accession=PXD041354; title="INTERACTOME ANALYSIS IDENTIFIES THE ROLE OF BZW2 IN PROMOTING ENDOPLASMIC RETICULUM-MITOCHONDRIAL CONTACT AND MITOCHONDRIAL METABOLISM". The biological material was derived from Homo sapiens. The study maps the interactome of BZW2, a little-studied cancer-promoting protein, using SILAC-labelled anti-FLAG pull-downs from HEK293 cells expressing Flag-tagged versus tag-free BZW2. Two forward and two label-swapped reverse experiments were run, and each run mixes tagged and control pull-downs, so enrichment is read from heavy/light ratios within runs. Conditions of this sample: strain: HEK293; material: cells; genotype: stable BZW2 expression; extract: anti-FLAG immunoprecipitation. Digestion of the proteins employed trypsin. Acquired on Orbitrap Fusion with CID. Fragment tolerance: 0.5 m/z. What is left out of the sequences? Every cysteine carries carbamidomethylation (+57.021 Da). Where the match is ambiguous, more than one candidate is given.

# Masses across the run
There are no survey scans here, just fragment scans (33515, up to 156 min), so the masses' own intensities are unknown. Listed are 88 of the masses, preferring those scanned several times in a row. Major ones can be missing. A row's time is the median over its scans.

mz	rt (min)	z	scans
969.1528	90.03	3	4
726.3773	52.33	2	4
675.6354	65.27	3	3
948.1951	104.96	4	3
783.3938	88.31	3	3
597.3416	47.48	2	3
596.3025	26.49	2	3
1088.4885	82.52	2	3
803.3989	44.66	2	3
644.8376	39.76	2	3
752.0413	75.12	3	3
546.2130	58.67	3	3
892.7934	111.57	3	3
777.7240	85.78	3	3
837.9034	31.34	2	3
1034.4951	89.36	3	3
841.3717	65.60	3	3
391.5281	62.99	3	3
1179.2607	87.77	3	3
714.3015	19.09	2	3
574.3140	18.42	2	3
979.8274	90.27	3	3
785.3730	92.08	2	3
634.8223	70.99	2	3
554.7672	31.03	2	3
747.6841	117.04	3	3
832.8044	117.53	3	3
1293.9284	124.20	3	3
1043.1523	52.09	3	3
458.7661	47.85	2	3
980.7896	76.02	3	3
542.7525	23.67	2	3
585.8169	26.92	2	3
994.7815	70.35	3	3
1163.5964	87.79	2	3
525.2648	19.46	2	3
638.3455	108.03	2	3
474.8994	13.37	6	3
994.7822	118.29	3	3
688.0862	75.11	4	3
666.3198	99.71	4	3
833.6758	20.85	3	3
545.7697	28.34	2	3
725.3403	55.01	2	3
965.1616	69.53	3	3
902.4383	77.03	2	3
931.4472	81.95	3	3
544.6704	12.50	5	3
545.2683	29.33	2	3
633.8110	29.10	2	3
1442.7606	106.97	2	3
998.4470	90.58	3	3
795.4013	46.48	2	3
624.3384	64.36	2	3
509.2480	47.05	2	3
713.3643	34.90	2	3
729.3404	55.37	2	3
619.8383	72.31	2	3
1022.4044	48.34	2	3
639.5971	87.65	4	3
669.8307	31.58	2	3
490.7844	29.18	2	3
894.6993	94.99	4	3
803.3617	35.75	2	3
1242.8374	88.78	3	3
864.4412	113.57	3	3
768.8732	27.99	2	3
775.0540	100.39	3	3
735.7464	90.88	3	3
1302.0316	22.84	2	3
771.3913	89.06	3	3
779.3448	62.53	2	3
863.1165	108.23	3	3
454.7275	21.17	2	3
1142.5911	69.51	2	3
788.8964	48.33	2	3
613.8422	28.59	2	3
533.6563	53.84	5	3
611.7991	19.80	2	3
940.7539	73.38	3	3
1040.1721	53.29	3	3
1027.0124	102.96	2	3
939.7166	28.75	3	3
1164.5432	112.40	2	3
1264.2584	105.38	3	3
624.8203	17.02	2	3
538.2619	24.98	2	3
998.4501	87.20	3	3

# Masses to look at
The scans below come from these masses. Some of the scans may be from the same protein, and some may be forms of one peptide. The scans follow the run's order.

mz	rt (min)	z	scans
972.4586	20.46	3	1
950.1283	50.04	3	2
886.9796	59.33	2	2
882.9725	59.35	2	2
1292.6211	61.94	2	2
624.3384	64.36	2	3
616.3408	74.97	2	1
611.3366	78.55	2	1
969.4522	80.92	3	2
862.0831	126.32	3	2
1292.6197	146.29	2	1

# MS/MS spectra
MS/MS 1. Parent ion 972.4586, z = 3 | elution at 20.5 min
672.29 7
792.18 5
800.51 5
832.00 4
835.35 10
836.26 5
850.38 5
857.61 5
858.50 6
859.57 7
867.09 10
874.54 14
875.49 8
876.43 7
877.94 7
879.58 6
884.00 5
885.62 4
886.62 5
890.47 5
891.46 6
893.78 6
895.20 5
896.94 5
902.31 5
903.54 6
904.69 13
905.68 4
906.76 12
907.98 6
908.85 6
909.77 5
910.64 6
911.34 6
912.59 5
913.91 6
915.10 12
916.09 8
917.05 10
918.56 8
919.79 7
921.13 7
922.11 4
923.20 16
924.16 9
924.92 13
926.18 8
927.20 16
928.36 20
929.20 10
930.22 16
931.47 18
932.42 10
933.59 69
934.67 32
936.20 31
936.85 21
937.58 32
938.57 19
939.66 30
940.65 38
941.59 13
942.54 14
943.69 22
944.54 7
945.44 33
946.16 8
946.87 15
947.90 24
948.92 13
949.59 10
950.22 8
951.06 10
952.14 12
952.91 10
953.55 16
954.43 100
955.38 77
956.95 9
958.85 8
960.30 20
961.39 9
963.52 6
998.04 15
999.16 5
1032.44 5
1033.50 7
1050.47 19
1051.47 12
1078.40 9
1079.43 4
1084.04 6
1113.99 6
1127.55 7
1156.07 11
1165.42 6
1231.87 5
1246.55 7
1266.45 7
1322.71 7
Interpretation: SIFSGIGSTAEPVSQSTTSDYQWDVSR(+10) (99%)
From: Protein LYRIC (MTDH, Q86UE4)
Annotation: 672.29 is y5, 800.51 is y6, 963.52 is y7, 1078.40 is y8, 1165.42 is y9, 1266.45 is y10, 835.35 is y14^2+, 933.59 is y16^2+, 998.04 is y17^2+, 1084.04 is y19^2+, 1127.55 is y20^2+, 1156.07 is y21^2+, 850.38 is b9, 1050.47 is b11, 1246.55 is b13, 867.09 is b18-18^2+, 1051.47 is b11 isotope, 1079.43 is y8 isotope

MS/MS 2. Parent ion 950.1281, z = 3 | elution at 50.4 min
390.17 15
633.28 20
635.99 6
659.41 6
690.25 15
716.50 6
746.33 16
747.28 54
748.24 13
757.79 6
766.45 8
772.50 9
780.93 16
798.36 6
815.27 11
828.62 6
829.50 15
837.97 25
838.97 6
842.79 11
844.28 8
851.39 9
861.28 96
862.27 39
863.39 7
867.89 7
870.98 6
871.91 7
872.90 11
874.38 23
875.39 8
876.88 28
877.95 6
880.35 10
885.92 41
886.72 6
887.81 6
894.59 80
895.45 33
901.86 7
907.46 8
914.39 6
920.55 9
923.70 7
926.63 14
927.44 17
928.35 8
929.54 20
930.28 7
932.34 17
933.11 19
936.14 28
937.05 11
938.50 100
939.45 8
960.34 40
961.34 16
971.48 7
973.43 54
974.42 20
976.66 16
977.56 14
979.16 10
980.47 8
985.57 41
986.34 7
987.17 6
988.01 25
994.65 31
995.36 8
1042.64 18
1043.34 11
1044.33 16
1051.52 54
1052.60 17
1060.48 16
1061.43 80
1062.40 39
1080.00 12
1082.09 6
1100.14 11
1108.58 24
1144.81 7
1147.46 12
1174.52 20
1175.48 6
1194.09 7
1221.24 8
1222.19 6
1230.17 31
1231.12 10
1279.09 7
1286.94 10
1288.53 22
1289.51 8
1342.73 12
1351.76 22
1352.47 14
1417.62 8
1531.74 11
Interpretation: SGKGDSTLQVSSGLNENLTVNGGGWNEK (99%)
From: Protein LYRIC (MTDH, Q86UE4)
Annotation: 390.17 is y3, 633.28 is y5, 690.25 is y6, 747.28 is y7, 861.28 is y8, 960.34 is y9, 1061.43 is y10, 1174.52 is y11, 1288.53 is y12, 1417.62 is y13, 1531.74 is y14, 766.45 is y14^2+, 851.39 is y16^2+, 938.50 is y18^2+, 988.01 is y19^2+, 1352.47 is y26^2+, 746.33 is b8, 874.38 is b9, 973.43 is b10, 1060.48 is b11, 1147.46 is b12, 659.41 is b14^2+, 716.50 is b15^2+, 780.93 is b16^2+, 837.97 is b17^2+, 894.59 is b18^2+, 994.65 is b20^2+, 1051.52 is b21^2+, 1080.00 is b22^2+, 1230.17 is b25^2+, 1286.94 is b26^2+, 1351.76 is b27^2+, 844.28 is y8-17, 929.54 is y18-18^2+, 936.14 is b19-18^2+, 985.57 is b20-18^2+, 1042.64 is b21-18^2+, 1221.24 is b25-18^2+, 1342.73 is b27-18^2+, 1108.58 is y21^2+ or b23^2+, 748.24 is y7 isotope, 862.27 is y8 isotope, 875.39 is b9 isotope, 961.34 is y9 isotope, 974.42 is b10 isotope, 1062.40 is y10 isotope, 1175.48 is y11 isotope, 1289.51 is y12 isotope

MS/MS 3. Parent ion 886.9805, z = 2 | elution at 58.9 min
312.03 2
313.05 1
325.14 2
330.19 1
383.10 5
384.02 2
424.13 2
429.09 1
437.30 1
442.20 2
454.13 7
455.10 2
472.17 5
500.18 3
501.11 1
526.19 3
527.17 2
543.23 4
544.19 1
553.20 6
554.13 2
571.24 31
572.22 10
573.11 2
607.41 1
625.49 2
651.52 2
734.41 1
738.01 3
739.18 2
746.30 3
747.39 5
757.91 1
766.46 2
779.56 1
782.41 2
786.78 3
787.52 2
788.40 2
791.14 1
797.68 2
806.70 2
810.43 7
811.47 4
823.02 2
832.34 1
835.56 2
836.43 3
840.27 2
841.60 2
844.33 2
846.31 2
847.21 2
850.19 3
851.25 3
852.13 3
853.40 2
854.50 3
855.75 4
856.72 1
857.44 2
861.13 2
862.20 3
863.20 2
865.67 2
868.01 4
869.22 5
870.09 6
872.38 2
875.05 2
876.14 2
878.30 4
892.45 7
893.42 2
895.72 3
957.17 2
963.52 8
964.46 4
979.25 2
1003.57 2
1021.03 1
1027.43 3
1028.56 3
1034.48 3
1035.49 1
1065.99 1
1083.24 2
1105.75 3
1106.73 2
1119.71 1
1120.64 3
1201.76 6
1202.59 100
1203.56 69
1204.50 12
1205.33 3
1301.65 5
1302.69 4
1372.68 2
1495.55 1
Interpretation: EEAAAVPAAAPDDLALLK(+8) (99%)
From: Protein LYRIC (MTDH, Q86UE4)
Annotation: 892.45 is y8, 963.52 is y9, 1034.48 is y10, 1202.59 is y12, 1301.65 is y13, 651.52 is y13^2+, 472.17 is b5, 571.24 is b6, 810.43 is b9, 383.10 is b4-18, 454.13 is b5-18, 553.20 is b6-18, 543.23 is a6, 782.41 is a9, 554.13 is b6-18 isotope, 572.22 is b6 isotope, 811.47 is b9 isotope, 893.42 is y8 isotope, 964.46 is y9 isotope, 1035.49 is y10 isotope, 1203.56 is y12 isotope, 1302.69 is y13 isotope

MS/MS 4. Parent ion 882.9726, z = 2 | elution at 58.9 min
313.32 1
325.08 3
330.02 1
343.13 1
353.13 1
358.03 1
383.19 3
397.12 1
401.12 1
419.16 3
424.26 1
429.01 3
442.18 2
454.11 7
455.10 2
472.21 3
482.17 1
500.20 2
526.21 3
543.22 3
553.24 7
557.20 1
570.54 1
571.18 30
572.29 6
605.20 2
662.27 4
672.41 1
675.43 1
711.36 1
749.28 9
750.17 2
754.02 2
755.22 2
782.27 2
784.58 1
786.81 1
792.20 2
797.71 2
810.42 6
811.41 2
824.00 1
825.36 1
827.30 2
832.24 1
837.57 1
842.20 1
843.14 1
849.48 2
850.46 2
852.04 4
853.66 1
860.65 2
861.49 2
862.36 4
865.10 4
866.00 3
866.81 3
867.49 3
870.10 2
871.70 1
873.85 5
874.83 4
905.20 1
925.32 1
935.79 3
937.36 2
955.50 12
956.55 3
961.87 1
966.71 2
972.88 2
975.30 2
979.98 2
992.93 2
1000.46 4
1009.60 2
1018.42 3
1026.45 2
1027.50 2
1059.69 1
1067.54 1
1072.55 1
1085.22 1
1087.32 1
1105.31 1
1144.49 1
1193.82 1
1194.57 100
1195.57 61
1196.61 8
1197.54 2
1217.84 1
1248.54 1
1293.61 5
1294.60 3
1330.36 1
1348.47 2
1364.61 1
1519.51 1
Relative to scan 3, this peptide measures about 8.02 Da lighter. Shared peaks include that scan's b5, b6 and b9. Shifted by that mass: that scan's y9 to 955.50, y10 to 1026.45, y12 to 1194.57.
Interpretation: EEAAAVPAAAPDDLALLK (99%)
From: Protein LYRIC (MTDH, Q86UE4)
Annotation: 955.50 is y9, 1026.45 is y10, 1194.57 is y12, 472.21 is b5, 571.18 is b6, 810.42 is b9, 867.49 is y8-17, 383.19 is b4-18, 454.11 is b5-18, 553.24 is b6-18, 543.22 is a6, 782.27 is a9, 873.85 is precursor-18^2+, 455.10 is b5-18 isotope, 572.29 is b6 isotope, 811.41 is b9 isotope, 956.55 is y9 isotope, 1195.57 is y12 isotope

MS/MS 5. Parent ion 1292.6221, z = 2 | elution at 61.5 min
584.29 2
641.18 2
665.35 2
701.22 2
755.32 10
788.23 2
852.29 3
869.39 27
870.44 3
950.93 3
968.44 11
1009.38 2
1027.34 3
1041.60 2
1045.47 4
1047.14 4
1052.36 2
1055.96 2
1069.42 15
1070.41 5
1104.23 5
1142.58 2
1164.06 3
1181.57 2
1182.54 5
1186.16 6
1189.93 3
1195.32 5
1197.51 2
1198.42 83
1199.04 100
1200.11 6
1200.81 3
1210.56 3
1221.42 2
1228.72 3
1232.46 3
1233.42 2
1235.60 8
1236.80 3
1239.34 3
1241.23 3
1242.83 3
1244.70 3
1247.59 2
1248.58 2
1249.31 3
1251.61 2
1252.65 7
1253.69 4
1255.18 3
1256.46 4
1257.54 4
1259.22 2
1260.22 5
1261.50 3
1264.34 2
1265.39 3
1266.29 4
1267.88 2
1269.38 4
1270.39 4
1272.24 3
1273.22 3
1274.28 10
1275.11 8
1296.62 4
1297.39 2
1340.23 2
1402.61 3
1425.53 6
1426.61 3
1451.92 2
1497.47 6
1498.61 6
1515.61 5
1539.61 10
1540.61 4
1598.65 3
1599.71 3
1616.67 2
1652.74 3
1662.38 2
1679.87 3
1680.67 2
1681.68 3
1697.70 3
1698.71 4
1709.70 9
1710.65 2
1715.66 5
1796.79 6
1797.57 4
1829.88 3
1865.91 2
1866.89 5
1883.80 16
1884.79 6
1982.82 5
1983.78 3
Interpretation: GDSTLQVSSGLNENLTVNGGGWNEK(+8) (99%)
From: Protein LYRIC (MTDH, Q86UE4)
Annotation: 641.18 is y5, 755.32 is y7, 869.39 is y8, 968.44 is y9, 1069.42 is y10, 1182.54 is y11, 1296.62 is y12, 1425.53 is y13, 1539.61 is y14, 1652.74 is y15, 1709.70 is y16, 1796.79 is y17, 1883.80 is y18, 1055.96 is y20^2+, 701.22 is b7, 788.23 is b8, 1045.47 is b11, 1402.61 is b14, 1515.61 is b15, 1616.67 is b16, 1829.88 is b18, 852.29 is y8-17, 1052.36 is y10-17, 1027.34 is b11-18, 1498.61 is b15-17, 1598.65 is b16-18, 1697.70 is b17-18, 1698.71 is b17-17, 870.44 is y8 isotope, 1070.41 is y10 isotope, 1426.61 is y13 isotope, 1540.61 is y14 isotope, 1710.65 is y16 isotope, 1884.79 is y18 isotope

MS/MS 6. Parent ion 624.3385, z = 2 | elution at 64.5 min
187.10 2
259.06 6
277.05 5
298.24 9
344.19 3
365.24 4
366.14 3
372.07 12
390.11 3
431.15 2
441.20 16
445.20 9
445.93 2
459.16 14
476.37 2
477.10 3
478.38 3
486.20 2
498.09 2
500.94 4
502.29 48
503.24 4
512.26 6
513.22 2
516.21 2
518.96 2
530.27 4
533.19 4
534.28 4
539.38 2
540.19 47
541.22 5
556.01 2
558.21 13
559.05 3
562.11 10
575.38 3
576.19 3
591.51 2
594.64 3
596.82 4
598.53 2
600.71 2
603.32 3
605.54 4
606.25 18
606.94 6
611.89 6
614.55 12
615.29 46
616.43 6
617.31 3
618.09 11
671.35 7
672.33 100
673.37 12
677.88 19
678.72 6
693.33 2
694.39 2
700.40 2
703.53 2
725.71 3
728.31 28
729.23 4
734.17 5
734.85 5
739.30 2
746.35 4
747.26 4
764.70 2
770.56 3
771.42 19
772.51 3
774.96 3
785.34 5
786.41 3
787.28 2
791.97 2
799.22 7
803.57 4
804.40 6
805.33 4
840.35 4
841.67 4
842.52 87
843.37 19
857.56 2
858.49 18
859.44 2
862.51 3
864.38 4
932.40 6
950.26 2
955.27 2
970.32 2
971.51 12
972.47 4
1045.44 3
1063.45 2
Interpretation: EM(ox)LSVGLGFLR(+10) (99%)
From: Protein LYRIC (MTDH, Q86UE4)
Annotation: 298.24 is y2, 445.20 is y3, 502.29 is y4, 672.33 is y6, 771.42 is y7, 858.49 is y8, 971.51 is y9, 277.05 is b2, 390.11 is b3, 477.10 is b4, 576.19 is b5, 746.35 is b7, 1063.45 is b10, 259.06 is b2-18, 372.07 is b3-18, 459.16 is b4-18, 558.21 is b5-18, 728.31 is b7-18, 785.34 is b8-18, 932.40 is b9-18, 1045.44 is b10-18, 503.24 is y4 isotope, 559.05 is b5-18 isotope, 673.37 is y6 isotope, 729.23 is b7-18 isotope, 772.51 is y7 isotope, 786.41 is b8-18 isotope, 859.44 is y8 isotope, 972.47 is y9 isotope

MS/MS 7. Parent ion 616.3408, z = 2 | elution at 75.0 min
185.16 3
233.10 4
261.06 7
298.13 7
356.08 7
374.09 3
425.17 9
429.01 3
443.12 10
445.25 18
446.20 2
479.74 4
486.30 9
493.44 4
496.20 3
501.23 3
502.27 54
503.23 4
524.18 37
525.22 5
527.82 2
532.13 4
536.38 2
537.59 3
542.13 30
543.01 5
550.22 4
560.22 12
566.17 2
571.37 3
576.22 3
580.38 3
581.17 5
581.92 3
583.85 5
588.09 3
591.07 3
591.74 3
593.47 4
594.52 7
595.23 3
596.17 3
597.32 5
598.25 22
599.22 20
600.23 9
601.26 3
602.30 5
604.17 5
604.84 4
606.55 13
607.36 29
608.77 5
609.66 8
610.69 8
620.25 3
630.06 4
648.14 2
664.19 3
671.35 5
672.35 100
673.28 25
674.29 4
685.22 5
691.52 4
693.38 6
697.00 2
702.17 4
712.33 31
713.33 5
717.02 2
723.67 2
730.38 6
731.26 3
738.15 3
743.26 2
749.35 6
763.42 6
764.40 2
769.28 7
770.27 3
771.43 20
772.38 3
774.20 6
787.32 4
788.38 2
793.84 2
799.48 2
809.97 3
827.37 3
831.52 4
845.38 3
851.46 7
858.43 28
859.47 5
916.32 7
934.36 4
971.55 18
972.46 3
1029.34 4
Against scan 6, the neutral mass is about 16.00 Da lighter. The peaks in common include scan 6's y2, y3, y4, y6, y7, y8 and y9. Shifted by that mass: that scan's b2 to 261.06, b3 to 374.09, b5 to 560.22, b7 to 730.38.
Interpretation: EMLSVGLGFLR(+10) (99%)
From: Protein LYRIC (MTDH, Q86UE4)
Annotation: 185.16 is y1, 298.13 is y2, 445.25 is y3, 502.27 is y4, 672.35 is y6, 771.43 is y7, 858.43 is y8, 971.55 is y9, 486.30 is y9^2+, 261.06 is b2, 374.09 is b3, 560.22 is b5, 730.38 is b7, 787.32 is b8, 934.36 is b9, 598.25 is y5-17, 356.08 is b3-18, 443.12 is b4-18, 542.13 is b5-18, 712.33 is b7-18, 233.10 is a2, 607.36 is precursor-18^2+, 446.20 is y3 isotope, 503.23 is y4 isotope, 543.01 is b5-18 isotope, 673.28 is y6 isotope, 713.33 is b7-18 isotope, 731.26 is b7 isotope, 772.38 is y7 isotope, 788.38 is b8 isotope, 859.47 is y8 isotope, 972.46 is y9 isotope

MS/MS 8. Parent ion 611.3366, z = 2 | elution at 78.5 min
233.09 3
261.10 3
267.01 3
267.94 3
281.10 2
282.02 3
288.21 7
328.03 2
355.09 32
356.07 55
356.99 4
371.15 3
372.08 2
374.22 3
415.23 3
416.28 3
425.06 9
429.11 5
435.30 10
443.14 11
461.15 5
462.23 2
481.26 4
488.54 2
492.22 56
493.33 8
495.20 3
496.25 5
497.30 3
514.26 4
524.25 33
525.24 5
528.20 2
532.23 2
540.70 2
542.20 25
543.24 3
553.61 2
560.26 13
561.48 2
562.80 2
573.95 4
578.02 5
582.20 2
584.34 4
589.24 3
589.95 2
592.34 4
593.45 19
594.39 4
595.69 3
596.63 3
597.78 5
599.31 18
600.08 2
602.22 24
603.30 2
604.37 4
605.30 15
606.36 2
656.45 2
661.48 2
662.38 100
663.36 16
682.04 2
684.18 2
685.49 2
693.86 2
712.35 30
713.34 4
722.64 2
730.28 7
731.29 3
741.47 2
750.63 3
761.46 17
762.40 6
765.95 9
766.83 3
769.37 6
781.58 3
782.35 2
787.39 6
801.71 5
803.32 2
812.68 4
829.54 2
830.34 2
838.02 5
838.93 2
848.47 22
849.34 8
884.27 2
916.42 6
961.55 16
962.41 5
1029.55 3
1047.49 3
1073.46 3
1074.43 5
Against scan 7, this peptide measures about 10.01 Da lighter. Shared peaks include scan 7's b2, b3, b5, b7 and b8. Shifted by that mass: that scan's y2 to 288.21, y3 to 435.30, y4 to 492.22, y6 to 662.38, y7 to 761.46.
Interpretation: EMLSVGLGFLR (99%)
From: Protein LYRIC (MTDH, Q86UE4)
Annotation: 288.21 is y2, 435.30 is y3, 492.22 is y4, 605.30 is y5, 662.38 is y6, 761.46 is y7, 848.47 is y8, 425.06 is y8^2+, 961.55 is y9, 261.10 is b2, 374.22 is b3, 461.15 is b4, 560.26 is b5, 730.28 is b7, 787.39 is b8, 1047.49 is b10, 356.07 is b3-18, 443.14 is b4-18, 542.20 is b5-18, 599.31 is b6-18, 712.35 is b7-18, 769.37 is b8-18, 916.42 is b9-18, 1029.55 is b10-18, 233.09 is a2, 602.22 is precursor-18^2+, 356.99 is b3-18 isotope, 493.33 is y4 isotope, 543.24 is b5-18 isotope, 606.36 is y5 isotope, 663.36 is y6 isotope, 713.34 is b7-18 isotope, 731.29 is b7 isotope, 762.40 is y7 isotope, 849.34 is y8 isotope, 962.41 is y9 isotope

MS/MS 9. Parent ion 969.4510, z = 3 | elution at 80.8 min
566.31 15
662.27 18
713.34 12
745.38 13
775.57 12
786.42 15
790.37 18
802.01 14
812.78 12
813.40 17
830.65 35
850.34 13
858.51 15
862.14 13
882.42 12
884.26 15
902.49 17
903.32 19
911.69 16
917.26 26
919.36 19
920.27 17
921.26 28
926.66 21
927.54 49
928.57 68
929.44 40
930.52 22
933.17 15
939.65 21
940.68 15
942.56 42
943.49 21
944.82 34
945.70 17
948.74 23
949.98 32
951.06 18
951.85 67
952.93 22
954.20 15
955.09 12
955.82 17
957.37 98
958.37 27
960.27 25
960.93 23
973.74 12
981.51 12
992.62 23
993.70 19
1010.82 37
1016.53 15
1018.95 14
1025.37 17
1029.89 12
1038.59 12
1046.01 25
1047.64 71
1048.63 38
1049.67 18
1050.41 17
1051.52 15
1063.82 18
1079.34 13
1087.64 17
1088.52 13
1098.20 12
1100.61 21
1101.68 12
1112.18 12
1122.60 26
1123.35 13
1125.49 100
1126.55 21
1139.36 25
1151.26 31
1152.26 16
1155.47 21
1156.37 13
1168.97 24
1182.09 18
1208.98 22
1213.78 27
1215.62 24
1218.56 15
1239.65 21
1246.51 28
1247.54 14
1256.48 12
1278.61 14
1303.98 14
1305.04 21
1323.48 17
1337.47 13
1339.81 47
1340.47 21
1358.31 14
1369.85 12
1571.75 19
Interpretation: SIFSGIGSTAEPVSQSTTSDYQWDVSR with an M+1 precursor (50%); else SIFSGIGSTAEPVSQ(deam)STTSDYQWDVSR (20%)
Deamidation and a 13C precursor both add about 1 Da.
From: Protein LYRIC (MTDH, Q86UE4), if the peptide is right
Annotation, taking the likeliest candidate: 790.37 is y6, 1155.47 is y9, 1256.48 is y10, 830.65 is y14^2+, 928.57 is y16^2+, 1151.26 is y21^2+, 850.34 is b9, 1246.51 is b13, 1215.62 is b23^2+, 662.27 is y5 or b7, 1050.41 is b11 or y8-18, 1122.60 is y20^2+ or b22^2+, 1156.37 is y9 isotope, 1247.54 is b13 isotope

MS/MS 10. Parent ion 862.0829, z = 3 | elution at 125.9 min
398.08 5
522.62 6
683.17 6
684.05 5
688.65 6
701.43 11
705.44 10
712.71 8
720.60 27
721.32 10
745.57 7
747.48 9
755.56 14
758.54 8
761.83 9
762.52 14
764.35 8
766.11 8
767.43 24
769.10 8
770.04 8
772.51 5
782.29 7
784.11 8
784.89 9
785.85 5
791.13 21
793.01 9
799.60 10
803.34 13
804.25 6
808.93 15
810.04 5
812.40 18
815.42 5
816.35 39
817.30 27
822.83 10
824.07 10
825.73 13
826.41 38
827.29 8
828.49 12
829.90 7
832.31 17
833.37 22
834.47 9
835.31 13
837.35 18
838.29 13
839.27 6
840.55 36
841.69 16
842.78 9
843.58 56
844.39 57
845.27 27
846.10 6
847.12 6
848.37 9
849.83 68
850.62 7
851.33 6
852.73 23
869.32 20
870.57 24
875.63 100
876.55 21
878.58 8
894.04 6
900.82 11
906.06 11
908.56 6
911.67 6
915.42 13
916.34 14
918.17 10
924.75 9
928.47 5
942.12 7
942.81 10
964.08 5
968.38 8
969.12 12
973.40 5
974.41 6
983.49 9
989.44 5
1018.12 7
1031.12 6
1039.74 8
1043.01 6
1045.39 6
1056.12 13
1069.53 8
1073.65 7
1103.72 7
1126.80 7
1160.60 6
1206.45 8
Same neutral mass as scan 5, at another charge, but 64 min later. Shared peaks include that scan's b7, y7, y10 and y20^2+.
Interpretation: GDSTLQVSSGLNENLTVNGGGWNEK(+8) (80%)
From: Protein LYRIC (MTDH, Q86UE4), if the peptide is right
Annotation: 755.56 is y7, 1069.53 is y10, 942.81 is y18^2+, 1056.12 is y20^2+, 701.43 is b7, 875.63 is b9, 758.54 is b15^2+, 849.83 is b17-18^2+, 876.55 is b9 isotope

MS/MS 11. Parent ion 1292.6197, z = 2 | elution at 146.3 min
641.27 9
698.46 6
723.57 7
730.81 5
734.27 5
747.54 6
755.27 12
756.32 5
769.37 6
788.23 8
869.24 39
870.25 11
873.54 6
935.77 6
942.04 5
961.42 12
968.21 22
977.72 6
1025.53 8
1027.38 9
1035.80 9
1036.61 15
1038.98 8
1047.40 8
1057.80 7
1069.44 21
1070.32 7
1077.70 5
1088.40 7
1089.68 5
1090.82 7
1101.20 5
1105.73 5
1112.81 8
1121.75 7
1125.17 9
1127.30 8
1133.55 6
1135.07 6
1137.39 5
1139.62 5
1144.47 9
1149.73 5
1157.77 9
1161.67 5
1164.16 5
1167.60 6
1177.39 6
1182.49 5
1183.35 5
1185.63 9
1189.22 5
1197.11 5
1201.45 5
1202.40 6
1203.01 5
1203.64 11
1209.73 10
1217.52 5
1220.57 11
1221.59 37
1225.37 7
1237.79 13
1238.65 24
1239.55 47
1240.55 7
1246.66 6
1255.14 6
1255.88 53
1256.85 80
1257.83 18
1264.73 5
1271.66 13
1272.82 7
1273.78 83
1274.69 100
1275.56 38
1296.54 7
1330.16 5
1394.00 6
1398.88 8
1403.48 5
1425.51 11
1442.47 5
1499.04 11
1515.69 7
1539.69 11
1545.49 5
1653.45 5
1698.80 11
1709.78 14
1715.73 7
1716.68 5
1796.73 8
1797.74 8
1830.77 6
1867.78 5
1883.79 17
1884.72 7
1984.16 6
The same precursor as scan 5, but 85 min later. The peaks in common include scan 5's y10, y11, y12, y13, y14, y16, y17 and y18.
Interpretation: GDSTLQVSSGLNENLTVNGGGWNEK(+8) (99%)
From: Protein LYRIC (MTDH, Q86UE4)
Annotation: 641.27 is y5, 755.27 is y7, 869.24 is y8, 1069.44 is y10, 1182.49 is y11, 1296.54 is y12, 1425.51 is y13, 1539.69 is y14, 1709.78 is y16, 1796.73 is y17, 1883.79 is y18, 788.23 is b8, 1515.69 is b15, 1715.73 is b17, 1027.38 is b11-18, 1698.80 is b17-17, 756.32 is y7 isotope, 870.25 is y8 isotope, 1070.32 is y10 isotope, 1183.35 is y11 isotope, 1716.68 is b17 isotope, 1797.74 is y17 isotope, 1884.72 is y18 isotope

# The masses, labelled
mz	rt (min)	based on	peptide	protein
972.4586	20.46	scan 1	SIFSGIGSTAEPVSQSTTSDYQWDVSR(+10)	MTDH
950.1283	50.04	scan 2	SGKGDSTLQVSSGLNENLTVNGGGWNEK	MTDH
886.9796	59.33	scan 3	EEAAAVPAAAPDDLALLK(+8)	MTDH
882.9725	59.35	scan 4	EEAAAVPAAAPDDLALLK	MTDH
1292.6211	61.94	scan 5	GDSTLQVSSGLNENLTVNGGGWNEK(+8)	MTDH
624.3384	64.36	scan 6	EM(ox)LSVGLGFLR(+10)	MTDH
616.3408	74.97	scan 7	EMLSVGLGFLR(+10)	MTDH
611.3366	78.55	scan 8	EMLSVGLGFLR	MTDH
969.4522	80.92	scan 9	SIFSGIGSTAEPVSQSTTSDYQWDVSR with an M+1 precursor (uncertain)	MTDH, if the peptide is right
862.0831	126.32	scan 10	GDSTLQVSSGLNENLTVNGGGWNEK(+8) (uncertain)	MTDH, if the peptide is right
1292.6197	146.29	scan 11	GDSTLQVSSGLNENLTVNGGGWNEK(+8)	MTDH

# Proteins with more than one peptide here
- Scans 1, 2, 3, 4, 5, 6, 7, 8 and 11: 5 peptides of Protein LYRIC (MTDH, Q86UE4). These scans cover residues 23-33, 90-107, 262-289 and 344-370 of its 582 residues. Scans 9 and 10 may belong here too.